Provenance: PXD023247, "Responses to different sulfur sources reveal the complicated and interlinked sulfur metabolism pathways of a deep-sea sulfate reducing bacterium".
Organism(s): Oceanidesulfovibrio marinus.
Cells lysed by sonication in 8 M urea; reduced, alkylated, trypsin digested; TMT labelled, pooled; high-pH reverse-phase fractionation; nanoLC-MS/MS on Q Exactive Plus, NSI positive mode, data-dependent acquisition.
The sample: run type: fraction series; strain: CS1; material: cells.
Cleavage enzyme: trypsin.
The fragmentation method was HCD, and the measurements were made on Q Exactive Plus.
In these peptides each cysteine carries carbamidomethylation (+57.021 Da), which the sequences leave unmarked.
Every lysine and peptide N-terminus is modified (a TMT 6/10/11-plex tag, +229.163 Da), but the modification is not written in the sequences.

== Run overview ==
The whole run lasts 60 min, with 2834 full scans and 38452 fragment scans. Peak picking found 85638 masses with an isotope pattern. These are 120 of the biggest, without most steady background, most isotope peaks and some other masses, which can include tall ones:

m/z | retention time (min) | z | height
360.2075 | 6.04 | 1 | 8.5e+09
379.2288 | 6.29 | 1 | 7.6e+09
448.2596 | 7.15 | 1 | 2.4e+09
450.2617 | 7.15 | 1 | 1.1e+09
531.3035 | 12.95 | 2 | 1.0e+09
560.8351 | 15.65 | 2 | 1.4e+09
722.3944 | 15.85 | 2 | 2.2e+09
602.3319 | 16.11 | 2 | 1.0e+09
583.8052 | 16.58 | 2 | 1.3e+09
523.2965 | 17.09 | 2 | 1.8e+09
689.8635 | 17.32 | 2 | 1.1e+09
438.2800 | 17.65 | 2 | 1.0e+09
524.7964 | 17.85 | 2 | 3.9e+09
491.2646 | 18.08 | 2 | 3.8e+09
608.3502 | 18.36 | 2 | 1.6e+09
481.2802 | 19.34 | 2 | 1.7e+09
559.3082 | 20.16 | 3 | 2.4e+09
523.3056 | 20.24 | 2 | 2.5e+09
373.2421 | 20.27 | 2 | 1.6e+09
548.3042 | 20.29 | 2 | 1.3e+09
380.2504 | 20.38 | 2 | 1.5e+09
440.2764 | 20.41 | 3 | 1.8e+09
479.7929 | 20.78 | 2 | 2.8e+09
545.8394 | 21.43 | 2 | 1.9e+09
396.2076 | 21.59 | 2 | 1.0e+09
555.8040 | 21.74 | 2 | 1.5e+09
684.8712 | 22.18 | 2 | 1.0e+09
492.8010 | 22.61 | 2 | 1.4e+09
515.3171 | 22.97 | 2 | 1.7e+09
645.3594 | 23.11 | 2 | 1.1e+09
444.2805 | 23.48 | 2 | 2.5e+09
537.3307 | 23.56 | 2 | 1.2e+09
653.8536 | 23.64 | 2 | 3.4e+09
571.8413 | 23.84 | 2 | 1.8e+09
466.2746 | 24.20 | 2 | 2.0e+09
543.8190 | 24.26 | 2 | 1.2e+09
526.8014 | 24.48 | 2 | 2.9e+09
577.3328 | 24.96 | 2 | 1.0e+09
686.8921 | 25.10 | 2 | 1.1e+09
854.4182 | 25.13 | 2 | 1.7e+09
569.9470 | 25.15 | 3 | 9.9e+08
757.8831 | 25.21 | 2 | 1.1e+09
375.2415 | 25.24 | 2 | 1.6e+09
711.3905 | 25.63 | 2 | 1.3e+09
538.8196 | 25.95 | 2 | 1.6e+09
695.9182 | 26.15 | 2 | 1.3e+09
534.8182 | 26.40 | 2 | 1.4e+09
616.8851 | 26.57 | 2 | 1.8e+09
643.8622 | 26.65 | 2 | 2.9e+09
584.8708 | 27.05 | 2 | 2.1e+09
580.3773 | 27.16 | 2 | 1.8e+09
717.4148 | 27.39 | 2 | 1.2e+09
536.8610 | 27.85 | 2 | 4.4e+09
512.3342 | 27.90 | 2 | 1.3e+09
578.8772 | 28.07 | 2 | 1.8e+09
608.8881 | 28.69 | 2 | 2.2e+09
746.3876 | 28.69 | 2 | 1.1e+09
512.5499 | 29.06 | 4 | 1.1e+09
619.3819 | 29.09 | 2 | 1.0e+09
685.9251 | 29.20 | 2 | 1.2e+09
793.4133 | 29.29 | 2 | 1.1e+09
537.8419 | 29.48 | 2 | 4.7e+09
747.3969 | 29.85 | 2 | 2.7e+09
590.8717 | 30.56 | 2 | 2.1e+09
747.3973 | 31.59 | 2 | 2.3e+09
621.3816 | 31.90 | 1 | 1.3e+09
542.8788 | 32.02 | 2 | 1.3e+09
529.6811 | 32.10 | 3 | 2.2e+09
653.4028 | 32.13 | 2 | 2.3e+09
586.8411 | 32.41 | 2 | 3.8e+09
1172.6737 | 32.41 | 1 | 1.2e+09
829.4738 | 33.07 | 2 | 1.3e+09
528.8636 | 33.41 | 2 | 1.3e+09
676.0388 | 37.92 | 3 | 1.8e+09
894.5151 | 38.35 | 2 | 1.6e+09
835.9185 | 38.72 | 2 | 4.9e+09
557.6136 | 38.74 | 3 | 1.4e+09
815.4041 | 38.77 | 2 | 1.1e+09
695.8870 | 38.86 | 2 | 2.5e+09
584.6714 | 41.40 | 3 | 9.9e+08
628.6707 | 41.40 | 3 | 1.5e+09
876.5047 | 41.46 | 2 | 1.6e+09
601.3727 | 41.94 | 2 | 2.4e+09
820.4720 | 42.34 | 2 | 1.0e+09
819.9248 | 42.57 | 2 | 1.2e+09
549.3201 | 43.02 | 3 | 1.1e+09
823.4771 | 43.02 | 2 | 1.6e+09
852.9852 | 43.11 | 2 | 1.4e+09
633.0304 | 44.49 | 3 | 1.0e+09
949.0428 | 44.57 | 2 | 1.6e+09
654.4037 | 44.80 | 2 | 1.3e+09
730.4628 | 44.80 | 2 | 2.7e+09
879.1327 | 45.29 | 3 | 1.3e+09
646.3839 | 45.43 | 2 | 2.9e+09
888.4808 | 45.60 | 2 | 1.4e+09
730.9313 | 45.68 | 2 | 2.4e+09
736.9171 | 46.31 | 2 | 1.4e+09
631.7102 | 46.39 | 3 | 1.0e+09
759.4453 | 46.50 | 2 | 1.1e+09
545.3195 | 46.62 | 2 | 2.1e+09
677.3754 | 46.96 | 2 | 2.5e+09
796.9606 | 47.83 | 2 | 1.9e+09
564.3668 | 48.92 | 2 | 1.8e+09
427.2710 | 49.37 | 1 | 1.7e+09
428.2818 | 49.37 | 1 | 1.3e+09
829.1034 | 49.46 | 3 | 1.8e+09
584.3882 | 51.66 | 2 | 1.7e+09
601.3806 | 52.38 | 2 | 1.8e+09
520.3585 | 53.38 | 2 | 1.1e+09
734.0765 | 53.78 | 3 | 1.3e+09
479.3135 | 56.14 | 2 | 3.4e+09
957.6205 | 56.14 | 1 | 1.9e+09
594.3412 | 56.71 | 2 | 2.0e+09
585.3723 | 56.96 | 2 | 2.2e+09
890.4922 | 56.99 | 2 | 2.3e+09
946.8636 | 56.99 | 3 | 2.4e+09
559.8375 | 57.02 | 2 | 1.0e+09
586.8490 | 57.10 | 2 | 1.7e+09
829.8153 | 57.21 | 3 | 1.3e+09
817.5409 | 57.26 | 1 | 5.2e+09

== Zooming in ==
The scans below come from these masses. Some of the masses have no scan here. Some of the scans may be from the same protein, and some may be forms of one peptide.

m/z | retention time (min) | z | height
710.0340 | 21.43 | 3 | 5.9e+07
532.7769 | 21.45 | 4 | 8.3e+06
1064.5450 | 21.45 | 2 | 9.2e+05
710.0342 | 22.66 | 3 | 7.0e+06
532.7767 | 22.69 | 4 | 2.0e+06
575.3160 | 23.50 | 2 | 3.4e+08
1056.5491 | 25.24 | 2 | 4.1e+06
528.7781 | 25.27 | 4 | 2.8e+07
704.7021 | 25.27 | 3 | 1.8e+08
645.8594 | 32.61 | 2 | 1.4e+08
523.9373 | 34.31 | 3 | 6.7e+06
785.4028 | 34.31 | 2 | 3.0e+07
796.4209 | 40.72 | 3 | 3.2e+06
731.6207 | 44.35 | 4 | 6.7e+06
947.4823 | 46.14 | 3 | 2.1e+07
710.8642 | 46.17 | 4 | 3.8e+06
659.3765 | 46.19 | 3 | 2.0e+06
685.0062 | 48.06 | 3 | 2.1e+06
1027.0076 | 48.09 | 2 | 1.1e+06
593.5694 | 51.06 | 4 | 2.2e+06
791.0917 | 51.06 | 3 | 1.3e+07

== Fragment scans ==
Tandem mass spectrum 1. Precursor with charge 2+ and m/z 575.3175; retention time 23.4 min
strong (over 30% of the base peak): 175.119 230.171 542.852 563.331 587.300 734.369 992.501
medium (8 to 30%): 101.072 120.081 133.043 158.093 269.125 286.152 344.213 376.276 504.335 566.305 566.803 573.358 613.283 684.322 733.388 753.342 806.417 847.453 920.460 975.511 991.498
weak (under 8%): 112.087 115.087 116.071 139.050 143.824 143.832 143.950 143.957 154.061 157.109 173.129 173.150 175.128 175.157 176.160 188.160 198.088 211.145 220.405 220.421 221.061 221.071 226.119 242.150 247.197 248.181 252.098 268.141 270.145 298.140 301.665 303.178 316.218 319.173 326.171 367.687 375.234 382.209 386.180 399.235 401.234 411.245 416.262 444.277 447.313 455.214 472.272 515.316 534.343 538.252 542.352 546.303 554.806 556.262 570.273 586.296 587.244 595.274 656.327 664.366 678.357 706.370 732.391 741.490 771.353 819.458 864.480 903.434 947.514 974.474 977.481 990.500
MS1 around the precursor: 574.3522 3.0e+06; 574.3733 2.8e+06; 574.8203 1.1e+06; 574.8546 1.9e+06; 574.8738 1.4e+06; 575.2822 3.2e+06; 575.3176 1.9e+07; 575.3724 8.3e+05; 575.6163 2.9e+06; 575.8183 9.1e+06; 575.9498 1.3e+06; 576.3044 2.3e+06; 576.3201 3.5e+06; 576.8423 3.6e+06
Explained peaks:
mz,ion
175.119,y1 +R
303.178,y2 +Q
416.262,y3 +L
563.331,y4 +F
678.357,y5 +D
806.417,y7 +GA
344.213,b1 +N
401.234,b2 +G
472.272,b3 +A
587.300,b4 +D
734.369,b5 +F
847.453,b6 +L
975.511,b7 +Q
157.109,y1-H2O
158.093,y1-NH3
286.152,y2-NH3
399.235,y3-NH3
546.303,y4-NH3
570.273,b4-NH3
316.218,a1
444.277,a3
706.370,a5
819.458,a6
947.514,a7
566.305,p-H2O++
566.803,p-NH3++
242.150,internal-LQ
101.072,Imm-Q
112.087,Imm-R-NH3
120.081,Imm-F
230.171,intact tag
Best candidate: NGADFLQR (0.99)
Protein: ABC transporter substrate-binding protein (DQK91_16210, A0A6P1ZEA1)

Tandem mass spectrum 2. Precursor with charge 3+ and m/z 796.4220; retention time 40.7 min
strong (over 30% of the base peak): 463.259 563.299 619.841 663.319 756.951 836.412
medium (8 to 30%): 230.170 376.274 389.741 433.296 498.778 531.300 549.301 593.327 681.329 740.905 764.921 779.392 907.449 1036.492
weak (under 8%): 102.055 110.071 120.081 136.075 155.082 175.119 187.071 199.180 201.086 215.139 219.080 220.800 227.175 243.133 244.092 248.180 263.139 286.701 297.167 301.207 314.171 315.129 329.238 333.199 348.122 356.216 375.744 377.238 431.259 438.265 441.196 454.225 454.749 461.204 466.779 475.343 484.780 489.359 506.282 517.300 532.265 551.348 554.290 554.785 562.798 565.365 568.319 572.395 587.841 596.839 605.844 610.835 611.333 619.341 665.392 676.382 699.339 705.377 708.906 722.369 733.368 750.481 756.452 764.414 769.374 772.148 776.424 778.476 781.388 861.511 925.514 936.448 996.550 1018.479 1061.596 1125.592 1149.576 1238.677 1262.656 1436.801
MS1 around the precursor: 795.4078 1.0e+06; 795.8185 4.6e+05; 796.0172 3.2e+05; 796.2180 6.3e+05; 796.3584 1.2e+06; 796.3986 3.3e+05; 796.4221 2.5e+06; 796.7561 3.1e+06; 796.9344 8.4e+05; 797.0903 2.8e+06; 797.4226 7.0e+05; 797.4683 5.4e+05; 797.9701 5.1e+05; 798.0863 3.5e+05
Explained peaks:
mz,ion
376.274,y1 +K
433.296,y2 +G
593.327,y3 +C
297.167,y3++
722.369,y4 +E
779.392,y5 +G
836.412,y6 +G
907.449,y7 +A
454.225,y7++
1036.492,y8 +E
1149.576,y9 +L
1262.656,y10 +L
301.207,b1 +A
438.265,b2 +H
551.348,b3 +L
665.392,b4 +N
333.199,b4++
778.476,b5 +L
389.741,b5++
925.514,b6 +M(+15.99)
463.259,b6++
996.550,b7 +A
498.778,b7++
1125.592,b8 +E
563.299,b8++
1238.677,b9 +L
619.841,b9++
676.382,b10++ +L
740.905,b11++ +E
776.424,b12++ +A
1018.479,y8-H2O
861.511,b6-CH4SO
454.749,b6-NH3++
1061.596,b8-CH4SO
554.290,b8-H2O++
554.785,b8-NH3++
610.835,b9-H2O++
611.333,b9-NH3++
750.481,a5
187.071,internal-GE
199.180,internal-LL-CO
201.086,internal-AE
215.139,internal-EL-CO
219.080,internal-M(+15.99)A
227.175,internal-LL
243.133,internal-EL
244.092,internal-GGE
314.171,internal-AEL
315.129,internal-EAGG
348.122,internal-M(+15.99)AE
356.216,internal-ELL
461.204,internal-LM(+15.99)AE
102.055,Imm-E
110.071,Imm-H
230.170,intact tag
Best candidate: AHLNLM(+15.99)AELLEAGGECGK (0.99)
Protein: YicC family protein (DQK91_20620, A0A6P1ZB56)

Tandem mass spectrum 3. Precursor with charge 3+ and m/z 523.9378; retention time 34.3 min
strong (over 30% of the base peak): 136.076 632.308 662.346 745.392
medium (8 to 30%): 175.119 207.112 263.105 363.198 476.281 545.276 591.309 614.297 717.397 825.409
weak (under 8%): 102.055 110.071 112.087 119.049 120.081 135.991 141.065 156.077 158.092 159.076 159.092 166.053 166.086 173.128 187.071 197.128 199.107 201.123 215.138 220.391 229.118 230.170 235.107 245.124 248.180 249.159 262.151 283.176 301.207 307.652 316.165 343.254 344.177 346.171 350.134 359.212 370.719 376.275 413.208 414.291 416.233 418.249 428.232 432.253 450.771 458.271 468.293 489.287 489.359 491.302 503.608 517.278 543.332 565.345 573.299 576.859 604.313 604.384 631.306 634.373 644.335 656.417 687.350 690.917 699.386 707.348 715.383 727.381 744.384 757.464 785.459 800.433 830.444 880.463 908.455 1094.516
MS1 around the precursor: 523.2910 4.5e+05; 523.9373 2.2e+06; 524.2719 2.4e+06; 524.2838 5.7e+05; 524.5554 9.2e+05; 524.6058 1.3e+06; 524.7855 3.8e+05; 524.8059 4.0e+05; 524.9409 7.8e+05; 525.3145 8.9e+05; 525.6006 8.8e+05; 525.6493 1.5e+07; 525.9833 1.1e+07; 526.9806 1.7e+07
Explained peaks:
mz,ion
175.119,y1 +R
262.151,y2 +S
363.198,y3 +T
476.281,y4 +L
591.309,y5 +D
662.346,y6 +A
825.409,y7 +Y
413.208,y7++
359.212,b1 +E
416.233,b2 +G
545.276,b3 +E
632.308,b4 +S
745.392,b5 +L
908.455,b6 +Y
1094.516,b8 +AD
158.092,y1-NH3
245.124,y2-NH3
346.171,y3-NH3
458.271,y4-H2O
573.299,y5-H2O
644.335,y6-H2O
614.297,b4-H2O
727.381,b5-H2O
517.278,a3
604.313,a4
717.397,a5
880.463,a6
159.076,internal-GE-CO
173.128,internal-SL-CO
187.071,internal-GE
197.128,internal-LT-H2O
201.123,internal-SL
207.112,internal-YA-CO
215.138,internal-LT
229.118,internal-DL
235.107,internal-YA
350.134,internal-YAD
102.055,Imm-E
112.087,Imm-R-NH3
136.076,Imm-Y
230.170,intact tag
Best candidate: EGESLYADLTSR (0.99)
Protein: YicC family protein (DQK91_20620, A0A6P1ZB56)

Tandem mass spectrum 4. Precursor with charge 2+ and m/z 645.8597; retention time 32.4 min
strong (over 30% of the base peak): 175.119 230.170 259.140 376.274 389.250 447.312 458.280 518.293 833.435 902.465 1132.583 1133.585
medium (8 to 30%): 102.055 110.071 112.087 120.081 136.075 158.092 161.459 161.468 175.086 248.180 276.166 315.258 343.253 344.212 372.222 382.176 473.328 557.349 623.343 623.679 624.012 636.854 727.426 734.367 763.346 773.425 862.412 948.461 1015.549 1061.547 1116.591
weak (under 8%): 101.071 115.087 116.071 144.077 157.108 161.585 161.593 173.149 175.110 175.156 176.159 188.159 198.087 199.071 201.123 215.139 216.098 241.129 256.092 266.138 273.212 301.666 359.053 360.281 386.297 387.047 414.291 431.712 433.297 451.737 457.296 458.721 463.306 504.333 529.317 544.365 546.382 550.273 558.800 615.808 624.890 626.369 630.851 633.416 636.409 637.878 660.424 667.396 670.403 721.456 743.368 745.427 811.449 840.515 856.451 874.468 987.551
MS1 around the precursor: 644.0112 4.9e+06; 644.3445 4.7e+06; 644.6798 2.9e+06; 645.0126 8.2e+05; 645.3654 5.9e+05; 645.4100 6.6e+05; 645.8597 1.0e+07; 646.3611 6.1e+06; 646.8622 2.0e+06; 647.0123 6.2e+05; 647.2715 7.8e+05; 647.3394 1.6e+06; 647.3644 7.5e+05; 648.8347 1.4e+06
Explained peaks:
mz,ion
175.119,y1 +R
276.166,y2 +T
389.250,y3 +L
518.293,y4 +E
734.367,y6 +SE
833.435,y7 +V
948.461,y8 +D
343.253,b1 +L
458.280,b2 +D
557.349,b3 +V
773.425,b5 +SE
902.465,b6 +E
1015.549,b7 +L
1116.591,b8 +T
157.108,y1-H2O
158.092,y1-NH3
259.140,y2-NH3
372.222,y3-NH3
626.369,b4-H2O
315.258,a1
745.427,a5
874.468,a6
987.551,a7
636.854,p-H2O++
215.139,internal-LT
102.055,Imm-E
112.087,Imm-R-NH3
230.170,intact tag
Best candidate: LDVSEELTR (0.99)
Protein: YicC family protein (DQK91_20620, A0A6P1ZB56)

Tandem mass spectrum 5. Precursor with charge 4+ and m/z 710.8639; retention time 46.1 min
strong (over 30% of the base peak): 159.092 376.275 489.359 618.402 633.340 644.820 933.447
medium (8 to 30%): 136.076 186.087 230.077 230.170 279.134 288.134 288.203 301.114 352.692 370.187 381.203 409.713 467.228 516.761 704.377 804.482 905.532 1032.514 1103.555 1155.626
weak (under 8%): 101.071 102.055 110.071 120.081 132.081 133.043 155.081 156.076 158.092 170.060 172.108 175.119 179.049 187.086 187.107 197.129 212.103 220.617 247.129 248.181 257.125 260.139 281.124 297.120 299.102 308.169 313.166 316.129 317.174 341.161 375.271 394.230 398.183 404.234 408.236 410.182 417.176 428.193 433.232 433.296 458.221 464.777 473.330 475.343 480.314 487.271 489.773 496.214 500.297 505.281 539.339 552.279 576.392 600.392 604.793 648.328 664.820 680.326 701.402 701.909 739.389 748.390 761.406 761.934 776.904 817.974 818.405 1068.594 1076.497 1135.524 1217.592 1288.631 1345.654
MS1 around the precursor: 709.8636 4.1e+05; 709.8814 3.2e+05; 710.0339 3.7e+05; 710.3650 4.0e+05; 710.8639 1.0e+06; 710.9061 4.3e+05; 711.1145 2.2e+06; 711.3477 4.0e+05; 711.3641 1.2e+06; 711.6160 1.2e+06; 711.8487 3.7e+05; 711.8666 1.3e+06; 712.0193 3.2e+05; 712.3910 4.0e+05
Explained peaks:
mz,ion
376.275,y1 +K
489.359,y2 +I
618.402,y3 +E
804.482,y4 +W
905.532,y5 +T
1068.594,y6 +Y
1155.626,y7 +S
748.390,y10++ +PGW
776.904,y11++ +G
404.234,b2 +SS
505.281,b3 +T
633.340,b4 +Q
704.377,b5 +A
761.406,b6 +G
933.447,b8 +GD
1032.514,b9 +V
1103.555,b10 +A
1217.592,b11 +N
1288.631,b12 +A
1345.654,b13 +G
600.392,y3-H2O
394.230,y4-NH3++
739.389,y10-H2O++
487.271,b3-H2O
155.081,internal-GP
158.092,internal-AN-CO
186.087,internal-AN
212.103,internal-GPG
230.077,internal-GGD
257.125,internal-QAG
260.139,internal-TW-CO
288.134,internal-TW
301.114,internal-AGGD
316.129,internal-WE
341.161,internal-PGW
398.183,internal-GPGW
417.176,internal-TWE
428.193,internal-PGWS
101.071,Imm-Q
102.055,Imm-E
136.076,Imm-Y
159.092,Imm-W
230.170,intact tag
Best candidate: SSTQAGGDVANAGPGWSYTWEIK (0.99)
Protein: YicC family protein (DQK91_20620, A0A6P1ZB56)

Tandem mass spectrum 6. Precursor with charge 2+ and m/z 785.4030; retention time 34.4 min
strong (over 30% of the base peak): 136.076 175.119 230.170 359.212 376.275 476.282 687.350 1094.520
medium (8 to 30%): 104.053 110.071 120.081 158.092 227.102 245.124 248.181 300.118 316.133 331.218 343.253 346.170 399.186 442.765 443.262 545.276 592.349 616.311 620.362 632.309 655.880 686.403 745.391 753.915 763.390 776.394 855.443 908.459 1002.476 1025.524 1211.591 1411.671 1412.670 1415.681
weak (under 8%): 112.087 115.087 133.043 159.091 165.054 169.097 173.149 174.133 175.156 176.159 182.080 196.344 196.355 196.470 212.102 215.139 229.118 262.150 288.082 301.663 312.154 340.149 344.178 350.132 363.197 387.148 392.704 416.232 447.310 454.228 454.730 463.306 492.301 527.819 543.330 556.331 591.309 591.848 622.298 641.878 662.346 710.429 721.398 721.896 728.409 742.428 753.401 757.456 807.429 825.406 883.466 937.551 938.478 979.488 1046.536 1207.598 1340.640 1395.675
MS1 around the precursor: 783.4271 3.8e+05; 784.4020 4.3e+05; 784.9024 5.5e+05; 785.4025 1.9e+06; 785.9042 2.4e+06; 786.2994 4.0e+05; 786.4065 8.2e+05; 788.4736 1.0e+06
The same neutral mass as scan 3, at another charge and at about the same time. Shared peaks include scan 3's b8, y1, y2, y3, y4, y5, y6 and y7.
Explained peaks:
mz,ion
175.119,y1 +R
262.150,y2 +S
363.197,y3 +T
476.282,y4 +L
591.309,y5 +D
662.346,y6 +A
825.406,y7 +Y
1025.524,y9 +SL
1211.591,y11 +GE
359.212,b1 +E
416.232,b2 +G
545.276,b3 +E
632.309,b4 +S
745.391,b5 +L
908.459,b6 +Y
979.488,b7 +A
1094.520,b8 +D
1207.598,b9 +L
1395.675,b11 +TS
158.092,y1-NH3
245.124,y2-NH3
346.170,y3-NH3
331.218,a1
776.394,p-H2O++
215.139,internal-LT
229.118,internal-DL
350.132,internal-YAD
112.087,Imm-R-NH3
136.076,Imm-Y
230.170,intact tag
Best candidate: EGESLYADLTSR (0.99)
Protein: YicC family protein (DQK91_20620, A0A6P1ZB56)

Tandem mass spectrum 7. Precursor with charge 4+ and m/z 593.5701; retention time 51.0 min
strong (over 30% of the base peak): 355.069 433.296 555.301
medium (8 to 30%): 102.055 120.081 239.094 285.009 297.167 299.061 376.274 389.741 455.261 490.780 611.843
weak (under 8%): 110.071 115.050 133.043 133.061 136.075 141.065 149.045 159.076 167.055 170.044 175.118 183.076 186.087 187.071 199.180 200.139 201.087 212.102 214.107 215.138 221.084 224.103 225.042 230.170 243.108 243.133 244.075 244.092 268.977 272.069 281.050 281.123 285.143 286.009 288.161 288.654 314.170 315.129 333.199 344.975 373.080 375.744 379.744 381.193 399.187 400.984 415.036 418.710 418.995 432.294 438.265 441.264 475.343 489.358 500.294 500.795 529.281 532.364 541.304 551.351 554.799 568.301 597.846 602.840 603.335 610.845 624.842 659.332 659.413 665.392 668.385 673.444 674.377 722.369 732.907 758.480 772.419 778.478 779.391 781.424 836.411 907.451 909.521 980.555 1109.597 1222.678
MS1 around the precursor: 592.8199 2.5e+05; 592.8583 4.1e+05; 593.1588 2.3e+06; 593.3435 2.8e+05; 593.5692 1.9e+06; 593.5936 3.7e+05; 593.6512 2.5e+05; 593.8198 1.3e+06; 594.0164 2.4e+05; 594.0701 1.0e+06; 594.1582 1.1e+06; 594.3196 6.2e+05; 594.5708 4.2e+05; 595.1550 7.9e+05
Relative to scan 2, this peptide measures about 15.99 Da lighter. The peaks in common include scan 2's b5++, y1, y2, y3++, y4, y5, y6 and y7. Shifted by that mass, divided by the ion's charge: that scan's b6 to 909.521, b6++ to 455.261, b7 to 980.555, b7++ to 490.780, b8 to 1109.597.
Explained peaks:
mz,ion
376.274,y1 +K
433.296,y2 +G
297.167,y3++ +C
722.369,y4 +E
779.391,y5 +G
836.411,y6 +G
418.710,y6++
907.451,y7 +A
438.265,b2 +AH
551.351,b3 +L
665.392,b4 +N
333.199,b4++
778.478,b5 +L
389.741,b5++
909.521,b6 +M
455.261,b6++
980.555,b7 +A
490.780,b7++
1109.597,b8 +E
555.301,b8++
1222.678,b9 +L
611.843,b9++
668.385,b10++ +L
732.907,b11++ +E
288.654,y3-NH3++
381.193,y5-H2O++
602.840,b9-H2O++
603.335,b9-NH3++
186.087,internal-AGG
244.092,internal-GGE
314.170,internal-AEL
315.129,internal-EAGG
102.055,Imm-E
110.071,Imm-H
133.043,Imm-C(cam)
230.170,intact tag
Best candidate: AHLNLMAELLEAGGECGK (0.99)
Protein: YicC family protein (DQK91_20620, A0A6P1ZB56)

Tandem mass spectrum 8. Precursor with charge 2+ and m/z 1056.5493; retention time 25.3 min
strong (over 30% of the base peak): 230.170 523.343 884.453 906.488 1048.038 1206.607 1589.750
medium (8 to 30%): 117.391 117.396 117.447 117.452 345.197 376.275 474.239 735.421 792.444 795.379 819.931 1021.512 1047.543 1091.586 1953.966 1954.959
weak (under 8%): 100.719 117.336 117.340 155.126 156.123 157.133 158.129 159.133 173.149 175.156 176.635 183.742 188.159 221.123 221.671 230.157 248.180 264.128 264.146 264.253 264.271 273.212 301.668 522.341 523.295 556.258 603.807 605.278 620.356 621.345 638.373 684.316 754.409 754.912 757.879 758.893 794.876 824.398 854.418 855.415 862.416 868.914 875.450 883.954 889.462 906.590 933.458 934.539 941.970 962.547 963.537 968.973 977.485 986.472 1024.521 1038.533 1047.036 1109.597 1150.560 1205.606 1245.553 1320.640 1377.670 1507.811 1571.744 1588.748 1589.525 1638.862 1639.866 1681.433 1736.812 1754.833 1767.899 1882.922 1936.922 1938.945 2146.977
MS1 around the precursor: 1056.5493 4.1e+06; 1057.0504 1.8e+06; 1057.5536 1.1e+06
Explained peaks:
mz,ion
376.275,y1 +K
523.343,y2 +F
638.373,y3 +D
735.421,y4 +P
792.444,y5 +G
906.488,y6 +N
1021.512,y7 +D
1150.560,y8 +E
1507.811,y9 +K
754.409,y9++
1638.862,y10 +M
819.931,y10++
1767.899,y11 +E
884.453,y11++
345.197,b1 +D
474.239,b2 +E
605.278,b3 +M
962.547,b4 +K
1091.586,b5 +E
1206.607,b6 +D
603.807,b6++
1320.640,b7 +N
1377.670,b8 +G
1589.750,b10 +PD
795.379,b10++
1736.812,b11 +F
868.914,b11++
620.356,y3-H2O
621.345,y3-NH3
889.462,y6-NH3
875.450,y11-H2O++
1571.744,b10-H2O
934.539,a4
1047.543,p-H2O++
1048.038,p-NH3++
230.170,intact tag
754.912,y9++ M+1
1639.866,y10 M+1
Best candidate: DEMKEDNGPDFK (0.99)
Protein: ABC transporter substrate-binding protein (DQK91_16210, A0A6P1ZEA1)

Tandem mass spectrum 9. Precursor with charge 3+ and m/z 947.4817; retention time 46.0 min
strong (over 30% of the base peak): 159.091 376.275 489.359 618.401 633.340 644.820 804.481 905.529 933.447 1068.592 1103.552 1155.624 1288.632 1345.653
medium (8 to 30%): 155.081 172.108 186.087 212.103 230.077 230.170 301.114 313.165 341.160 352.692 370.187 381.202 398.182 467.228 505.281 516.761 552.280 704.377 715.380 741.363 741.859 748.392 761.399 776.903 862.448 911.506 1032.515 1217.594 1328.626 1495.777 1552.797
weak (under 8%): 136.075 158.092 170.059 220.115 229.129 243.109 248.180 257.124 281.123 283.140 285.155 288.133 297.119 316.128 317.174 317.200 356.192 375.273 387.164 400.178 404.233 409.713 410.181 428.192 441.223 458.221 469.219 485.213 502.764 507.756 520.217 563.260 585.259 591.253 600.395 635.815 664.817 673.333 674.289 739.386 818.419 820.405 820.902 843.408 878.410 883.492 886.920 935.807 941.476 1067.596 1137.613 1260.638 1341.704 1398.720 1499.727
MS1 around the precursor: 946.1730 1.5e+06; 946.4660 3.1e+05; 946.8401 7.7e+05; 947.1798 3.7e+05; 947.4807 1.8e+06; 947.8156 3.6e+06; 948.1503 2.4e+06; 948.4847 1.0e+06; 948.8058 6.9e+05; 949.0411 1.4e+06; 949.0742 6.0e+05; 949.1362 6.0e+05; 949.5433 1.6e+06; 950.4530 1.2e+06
Same neutral mass as scan 5, in a different charge state and at about the same time. The peaks in common include scan 5's y2, y3, y4, y5, y6, y7, y10++ and y11++.
Explained peaks:
mz,ion
376.275,y1 +K
489.359,y2 +I
618.401,y3 +E
804.481,y4 +W
905.529,y5 +T
1068.592,y6 +Y
1155.624,y7 +S
1341.704,y8 +W
1398.720,y9 +G
1495.777,y10 +P
748.392,y10++
1552.797,y11 +G
776.903,y11++
317.200,b1 +S
404.233,b2 +S
505.281,b3 +T
633.340,b4 +Q
704.377,b5 +A
761.399,b6 +G
818.419,b7 +G
933.447,b8 +D
1032.515,b9 +V
1103.552,b10 +A
1217.594,b11 +N
1288.632,b12 +A
1345.653,b13 +G
1499.727,b15 +PG
600.395,y3-H2O
1137.613,y7-H2O
739.386,y10-H2O++
1328.626,b13-NH3
1260.638,a12
941.476,p-H2O+++
155.081,internal-GP
158.092,internal-AN-CO
186.087,internal-AN
212.103,internal-GPG
230.077,internal-GGD
243.109,internal-NAG
257.124,internal-QAG
283.140,internal-AGPG
285.155,internal-VAN
288.133,internal-TW
301.114,internal-AGGD
316.128,internal-WE
341.160,internal-PGW
356.192,internal-VANA
398.182,internal-GPGW
428.192,internal-PGWS
591.253,internal-PGWSY
136.075,Imm-Y
159.091,Imm-W
230.170,intact tag
Best candidate: SSTQAGGDVANAGPGWSYTWEIK (0.99)
Protein: YicC family protein (DQK91_20620, A0A6P1ZB56)

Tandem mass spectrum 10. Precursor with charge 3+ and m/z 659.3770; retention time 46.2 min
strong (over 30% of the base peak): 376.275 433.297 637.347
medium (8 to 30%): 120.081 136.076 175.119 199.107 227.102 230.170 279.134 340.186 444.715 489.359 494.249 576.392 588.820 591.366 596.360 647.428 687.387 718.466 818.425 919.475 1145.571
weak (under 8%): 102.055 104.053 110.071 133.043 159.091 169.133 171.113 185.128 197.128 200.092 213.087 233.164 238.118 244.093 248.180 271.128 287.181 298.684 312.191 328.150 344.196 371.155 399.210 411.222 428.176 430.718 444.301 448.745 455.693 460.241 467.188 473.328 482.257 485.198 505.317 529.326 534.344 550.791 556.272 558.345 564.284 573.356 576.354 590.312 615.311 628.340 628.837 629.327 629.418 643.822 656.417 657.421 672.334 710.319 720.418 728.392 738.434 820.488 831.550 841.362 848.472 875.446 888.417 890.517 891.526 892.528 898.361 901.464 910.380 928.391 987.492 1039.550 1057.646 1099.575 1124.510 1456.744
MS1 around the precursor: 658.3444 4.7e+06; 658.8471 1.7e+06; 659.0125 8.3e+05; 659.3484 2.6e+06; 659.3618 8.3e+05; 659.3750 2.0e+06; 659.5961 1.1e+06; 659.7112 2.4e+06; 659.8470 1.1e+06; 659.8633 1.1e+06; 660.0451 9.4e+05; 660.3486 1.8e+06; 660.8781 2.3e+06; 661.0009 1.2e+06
Explained peaks:
mz,ion
376.275,y1 +K
489.359,y2 +L
576.392,y3 +S
647.428,y4 +A
718.466,y5 +A
831.550,y6 +L
1057.646,y8 +PE
529.326,y8++
444.301,b2 +TI
558.345,b3 +N
687.387,b4 +E
818.425,b5 +M
919.475,b6 +T
1145.571,b8 +PE
629.418,y4-H2O
901.464,b6-H2O
328.150,internal-TPE
340.186,internal-PEL
411.222,internal-PELA
482.257,internal-PELAA
102.055,Imm-E
104.053,Imm-M
230.170,intact tag
Best candidate: TINEMTPELAASLK (0.99)
Protein: ABC transporter substrate-binding protein (DQK91_16210, A0A6P1ZEA1)

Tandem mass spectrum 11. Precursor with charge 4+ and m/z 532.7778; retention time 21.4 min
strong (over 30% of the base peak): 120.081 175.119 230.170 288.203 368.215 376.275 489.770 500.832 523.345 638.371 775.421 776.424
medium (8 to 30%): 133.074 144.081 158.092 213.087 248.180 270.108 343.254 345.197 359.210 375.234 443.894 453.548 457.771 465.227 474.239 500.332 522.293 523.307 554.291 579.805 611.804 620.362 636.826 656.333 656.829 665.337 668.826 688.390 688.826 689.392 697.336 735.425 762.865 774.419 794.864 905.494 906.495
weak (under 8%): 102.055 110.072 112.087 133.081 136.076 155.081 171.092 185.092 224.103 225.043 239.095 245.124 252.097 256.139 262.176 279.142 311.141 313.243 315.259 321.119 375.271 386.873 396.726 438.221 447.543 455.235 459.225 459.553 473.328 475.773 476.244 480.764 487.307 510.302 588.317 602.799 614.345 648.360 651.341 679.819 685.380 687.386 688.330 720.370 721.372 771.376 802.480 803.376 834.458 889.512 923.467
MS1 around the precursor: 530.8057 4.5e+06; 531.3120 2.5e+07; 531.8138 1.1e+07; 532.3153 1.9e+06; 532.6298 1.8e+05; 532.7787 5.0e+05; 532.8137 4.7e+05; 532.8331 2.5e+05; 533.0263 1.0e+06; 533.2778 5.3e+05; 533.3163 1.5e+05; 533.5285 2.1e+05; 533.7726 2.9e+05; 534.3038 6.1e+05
Against scan 8, this peptide measures about 16.00 Da heavier. Shared peaks include that scan's b1, b2, y1, y2, y3, y4 and y6. Shifted by that mass, divided by the ion's charge: that scan's b6++ to 611.804, b10++ to 803.376.
Explained peaks:
mz,ion
376.275,y1 +K
523.345,y2 +F
262.176,y2++
638.371,y3 +D
735.425,y4 +P
368.215,y4++
396.726,y5++ +G
906.495,y6 +N
345.197,b1 +D
474.239,b2 +E
489.770,b4++ +M(+15.99)K
554.291,b5++ +E
611.804,b6++ +D
668.826,b7++ +N
697.336,b8++ +G
803.376,b10++ +PD
620.362,y3-H2O
359.210,y4-H2O++
775.421,y5-NH3
480.764,b4-H2O++
602.799,b6-H2O++
688.330,b8-H2O++
688.826,b8-NH3++
794.864,b10-NH3++
155.081,internal-GP
185.092,internal-PD-CO
213.087,internal-PD
270.108,internal-GPD
487.307,internal-KE
102.055,Imm-E
120.081,Imm-F
230.170,intact tag
Best candidate: DEM(+15.99)KEDNGPDFK (0.99)
Protein: ABC transporter substrate-binding protein (DQK91_16210, A0A6P1ZEA1)

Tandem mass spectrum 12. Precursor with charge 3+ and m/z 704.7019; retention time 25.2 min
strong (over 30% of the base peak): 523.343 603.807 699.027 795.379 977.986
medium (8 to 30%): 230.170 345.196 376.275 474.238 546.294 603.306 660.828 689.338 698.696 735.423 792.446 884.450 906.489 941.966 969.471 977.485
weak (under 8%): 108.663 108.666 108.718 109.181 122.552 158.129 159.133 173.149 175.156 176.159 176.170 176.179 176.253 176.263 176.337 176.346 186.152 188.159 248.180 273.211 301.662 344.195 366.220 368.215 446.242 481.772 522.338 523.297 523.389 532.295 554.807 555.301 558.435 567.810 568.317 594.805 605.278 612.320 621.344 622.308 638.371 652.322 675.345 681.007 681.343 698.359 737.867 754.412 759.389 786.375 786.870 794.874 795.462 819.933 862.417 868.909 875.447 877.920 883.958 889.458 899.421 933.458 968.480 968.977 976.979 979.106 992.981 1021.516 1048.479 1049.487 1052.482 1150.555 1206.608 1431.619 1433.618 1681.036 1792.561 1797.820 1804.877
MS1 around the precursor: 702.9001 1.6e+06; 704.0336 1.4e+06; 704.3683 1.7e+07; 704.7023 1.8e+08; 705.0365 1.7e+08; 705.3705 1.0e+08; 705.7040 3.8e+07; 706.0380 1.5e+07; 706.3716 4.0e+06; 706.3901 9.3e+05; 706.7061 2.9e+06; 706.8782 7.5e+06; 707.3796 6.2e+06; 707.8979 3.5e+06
The same neutral mass as scan 8, in a different charge state and at about the same time. The peaks in common include that scan's y4, y5, y6, y7, y8, y9++, y10++ and y11++.
Explained peaks:
mz,ion
376.275,y1 +K
523.343,y2 +F
638.371,y3 +D
735.423,y4 +P
368.215,y4++
792.446,y5 +G
906.489,y6 +N
1021.516,y7 +D
1150.555,y8 +E
754.412,y9++ +K
819.933,y10++ +M
884.450,y11++ +E
345.196,b1 +D
474.238,b2 +E
605.278,b3 +M
481.772,b4++ +K
546.294,b5++ +E
1206.608,b6 +D
603.807,b6++
660.828,b7++ +N
689.338,b8++ +G
737.867,b9++ +P
795.379,b10++ +D
868.909,b11++ +F
621.344,y3-NH3
889.458,y6-NH3
875.447,y11-H2O++
594.805,b6-H2O++
786.375,b10-H2O++
786.870,b10-NH3++
446.242,a2
698.696,p-H2O+++
699.027,p-NH3+++
230.170,intact tag
Best candidate: DEMKEDNGPDFK (0.99)
Protein: ABC transporter substrate-binding protein (DQK91_16210, A0A6P1ZEA1)

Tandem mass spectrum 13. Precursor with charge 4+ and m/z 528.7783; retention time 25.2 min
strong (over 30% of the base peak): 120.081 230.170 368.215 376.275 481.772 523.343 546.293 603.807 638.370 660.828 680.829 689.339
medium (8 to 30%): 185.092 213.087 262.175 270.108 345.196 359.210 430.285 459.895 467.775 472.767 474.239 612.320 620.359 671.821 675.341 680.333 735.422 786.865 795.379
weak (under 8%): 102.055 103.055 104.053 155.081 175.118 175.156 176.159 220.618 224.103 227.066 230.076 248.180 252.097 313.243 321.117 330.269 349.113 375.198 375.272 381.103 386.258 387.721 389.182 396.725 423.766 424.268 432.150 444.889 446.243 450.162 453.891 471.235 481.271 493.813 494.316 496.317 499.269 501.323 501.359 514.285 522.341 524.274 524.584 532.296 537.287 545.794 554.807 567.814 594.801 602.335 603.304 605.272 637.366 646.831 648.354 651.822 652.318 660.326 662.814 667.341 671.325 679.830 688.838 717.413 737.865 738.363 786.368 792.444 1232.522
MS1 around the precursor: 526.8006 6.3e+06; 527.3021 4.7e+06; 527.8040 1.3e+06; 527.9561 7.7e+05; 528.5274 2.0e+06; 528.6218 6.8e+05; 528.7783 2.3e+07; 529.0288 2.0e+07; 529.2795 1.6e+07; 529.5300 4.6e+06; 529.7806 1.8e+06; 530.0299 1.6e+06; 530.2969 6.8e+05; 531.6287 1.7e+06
The same neutral mass as scan 8, in a different charge state and at about the same time. The peaks in common include scan 8's b2, b6++, b10++, y1, y2, y3, y4 and y5.
Explained peaks:
mz,ion
376.275,y1 +K
523.343,y2 +F
262.175,y2++
638.370,y3 +D
735.422,y4 +P
368.215,y4++
792.444,y5 +G
396.725,y5++
345.196,b1 +D
474.239,b2 +E
481.772,b4++ +MK
546.293,b5++ +E
603.807,b6++ +D
660.828,b7++ +N
689.339,b8++ +G
737.865,b9++ +P
795.379,b10++ +D
620.359,y3-H2O
717.413,y4-H2O
359.210,y4-H2O++
387.721,y5-H2O++
472.767,b4-H2O++
537.287,b5-H2O++
594.801,b6-H2O++
651.822,b7-H2O++
652.318,b7-NH3++
680.333,b8-H2O++
680.829,b8-NH3++
786.368,b10-H2O++
786.865,b10-NH3++
446.243,a2
524.274,p-H2O++++
155.081,internal-GP
185.092,internal-PD-CO
213.087,internal-PD
230.076,internal-DN
270.108,internal-GPD
602.335,internal-KED
102.055,Imm-E
104.053,Imm-M
120.081,Imm-F
230.170,intact tag
738.363,b9++ M+1
Best candidate: DEMKEDNGPDFK (0.99)
Protein: ABC transporter substrate-binding protein (DQK91_16210, A0A6P1ZEA1)

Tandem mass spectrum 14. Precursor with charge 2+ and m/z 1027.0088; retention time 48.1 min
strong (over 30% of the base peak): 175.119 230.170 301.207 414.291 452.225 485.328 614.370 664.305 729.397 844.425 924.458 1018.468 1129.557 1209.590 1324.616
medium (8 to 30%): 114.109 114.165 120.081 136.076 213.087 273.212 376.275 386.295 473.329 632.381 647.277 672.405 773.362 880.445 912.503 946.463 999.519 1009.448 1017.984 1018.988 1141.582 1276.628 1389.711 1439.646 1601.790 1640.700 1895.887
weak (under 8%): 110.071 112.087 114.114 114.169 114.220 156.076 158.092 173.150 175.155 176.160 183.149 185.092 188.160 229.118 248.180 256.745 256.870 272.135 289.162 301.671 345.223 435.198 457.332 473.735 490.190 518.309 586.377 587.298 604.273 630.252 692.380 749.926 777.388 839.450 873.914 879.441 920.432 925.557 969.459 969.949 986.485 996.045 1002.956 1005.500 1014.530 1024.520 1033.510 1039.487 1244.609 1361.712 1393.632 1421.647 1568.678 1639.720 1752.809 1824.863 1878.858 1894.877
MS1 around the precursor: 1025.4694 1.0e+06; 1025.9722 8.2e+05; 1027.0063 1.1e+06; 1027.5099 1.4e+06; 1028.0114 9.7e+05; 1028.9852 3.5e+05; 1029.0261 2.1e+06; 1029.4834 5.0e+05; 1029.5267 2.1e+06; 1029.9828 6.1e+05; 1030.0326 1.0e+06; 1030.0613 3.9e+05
Explained peaks:
mz,ion
175.119,y1 +R
289.162,y2 +N
452.225,y3 +Y
664.305,y5 +PD
777.388,y6 +L
924.458,y7 +F
1039.487,y8 +D
1209.590,y10 +GL
1324.616,y11 +D
1439.646,y12 +N(+0.98)
1568.678,y13 +E
1639.720,y14 +A
1752.809,y15 +L
301.207,b1 +A
414.291,b2 +L
485.328,b3 +A
614.370,b4 +E
729.397,b5 +N(+0.98)
844.425,b6 +D
1014.530,b8 +GL
1129.557,b9 +D
1276.628,b10 +F
1389.711,b11 +L
1601.790,b13 +PD
158.092,y1-NH3
272.135,y2-NH3
435.198,y3-NH3
647.277,y5-NH3
273.212,a1
386.295,a2
457.332,a3
586.377,a4
1361.712,a11
185.092,internal-PD-CO
213.087,internal-PD
229.118,internal-LD
490.190,internal-PDYN
112.087,Imm-R-NH3
120.081,Imm-F
136.076,Imm-Y
230.170,intact tag
Best candidate: ALAEN(+0.98)DGLDFLPDYNR (0.99)
Protein: YicC family protein (DQK91_20620, A0A6P1ZB56)

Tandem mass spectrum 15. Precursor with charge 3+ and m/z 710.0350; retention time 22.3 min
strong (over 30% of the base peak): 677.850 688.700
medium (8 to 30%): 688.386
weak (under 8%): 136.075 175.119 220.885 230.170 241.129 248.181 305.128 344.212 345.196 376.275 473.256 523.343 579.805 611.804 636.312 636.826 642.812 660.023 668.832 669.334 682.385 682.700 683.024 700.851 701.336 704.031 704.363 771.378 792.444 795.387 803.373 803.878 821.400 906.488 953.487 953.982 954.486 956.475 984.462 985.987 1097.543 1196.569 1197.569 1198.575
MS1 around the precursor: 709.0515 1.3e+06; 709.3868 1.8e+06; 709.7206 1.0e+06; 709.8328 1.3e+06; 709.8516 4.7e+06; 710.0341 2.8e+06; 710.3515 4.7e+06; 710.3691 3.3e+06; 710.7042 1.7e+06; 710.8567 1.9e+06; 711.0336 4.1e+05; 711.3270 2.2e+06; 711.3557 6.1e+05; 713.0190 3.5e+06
Same neutral mass as scan 11, at another charge. The peaks in common include scan 11's b1, b6++, b7++, b10++, y1, y2 and y6.
Explained peaks:
mz,ion
376.275,y1 +K
523.343,y2 +F
792.444,y5 +GPD
906.488,y6 +N
345.196,b1 +D
611.804,b6++
668.832,b7++ +N
803.373,b10++ +GPD
688.700,p-CH4SO+++
704.031,p-H2O+++
704.363,p-NH3+++
230.170,intact tag
669.334,b7++ M+1
803.878,b10++ M+1
Best candidate: DEM(+15.99)KEDNGPDFK (0.90)
Protein: ABC transporter substrate-binding protein (DQK91_16210, A0A6P1ZEA1)

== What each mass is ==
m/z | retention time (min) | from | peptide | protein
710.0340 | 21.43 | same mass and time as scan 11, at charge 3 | DEM(+15.99)KEDNGPDFK | ABC transporter substrate-binding protein (A0A6P1ZEA1)
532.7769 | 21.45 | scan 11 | DEM(+15.99)KEDNGPDFK | ABC transporter substrate-binding protein (A0A6P1ZEA1)
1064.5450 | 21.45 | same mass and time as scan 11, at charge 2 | DEM(+15.99)KEDNGPDFK | ABC transporter substrate-binding protein (A0A6P1ZEA1)
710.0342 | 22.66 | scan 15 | DEM(+15.99)KEDNGPDFK | ABC transporter substrate-binding protein (A0A6P1ZEA1)
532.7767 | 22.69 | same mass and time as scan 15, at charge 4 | DEM(+15.99)KEDNGPDFK | ABC transporter substrate-binding protein (A0A6P1ZEA1)
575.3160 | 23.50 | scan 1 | NGADFLQR | ABC transporter substrate-binding protein (A0A6P1ZEA1)
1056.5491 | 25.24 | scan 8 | DEMKEDNGPDFK | ABC transporter substrate-binding protein (A0A6P1ZEA1)
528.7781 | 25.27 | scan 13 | DEMKEDNGPDFK | ABC transporter substrate-binding protein (A0A6P1ZEA1)
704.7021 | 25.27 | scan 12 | DEMKEDNGPDFK | ABC transporter substrate-binding protein (A0A6P1ZEA1)
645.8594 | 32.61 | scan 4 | LDVSEELTR | YicC family protein (A0A6P1ZB56)
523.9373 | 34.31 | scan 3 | EGESLYADLTSR | YicC family protein (A0A6P1ZB56)
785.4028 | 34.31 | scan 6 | EGESLYADLTSR | YicC family protein (A0A6P1ZB56)
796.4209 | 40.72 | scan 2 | AHLNLM(+15.99)AELLEAGGECGK | YicC family protein (A0A6P1ZB56)
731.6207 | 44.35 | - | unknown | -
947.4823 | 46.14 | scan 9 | SSTQAGGDVANAGPGWSYTWEIK | YicC family protein (A0A6P1ZB56)
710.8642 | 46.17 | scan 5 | SSTQAGGDVANAGPGWSYTWEIK | YicC family protein (A0A6P1ZB56)
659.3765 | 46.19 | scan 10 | TINEMTPELAASLK | ABC transporter substrate-binding protein (A0A6P1ZEA1)
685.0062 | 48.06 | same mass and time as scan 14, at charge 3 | ALAEN(+0.98)DGLDFLPDYNR | YicC family protein (A0A6P1ZB56)
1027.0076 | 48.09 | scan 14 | ALAEN(+0.98)DGLDFLPDYNR | YicC family protein (A0A6P1ZB56)
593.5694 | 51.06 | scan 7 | AHLNLMAELLEAGGECGK | YicC family protein (A0A6P1ZB56)
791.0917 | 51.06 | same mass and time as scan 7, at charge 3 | AHLNLMAELLEAGGECGK | YicC family protein (A0A6P1ZB56)

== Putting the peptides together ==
- Scans 1, 8, 10, 11, 12, 13 and 15: 3 peptides of ABC transporter substrate-binding protein (DQK91_16210, A0A6P1ZEA1). These scans cover residues 171-178, 284-297 and 305-316 of its 327 residues.
- Scans 2, 3, 4, 5, 6, 7, 9 and 14: 5 peptides of YicC family protein (DQK91_20620, A0A6P1ZB56). These scans cover residues 7-29, 98-113, 154-165, 222-230 and 233-250 of its 297 residues.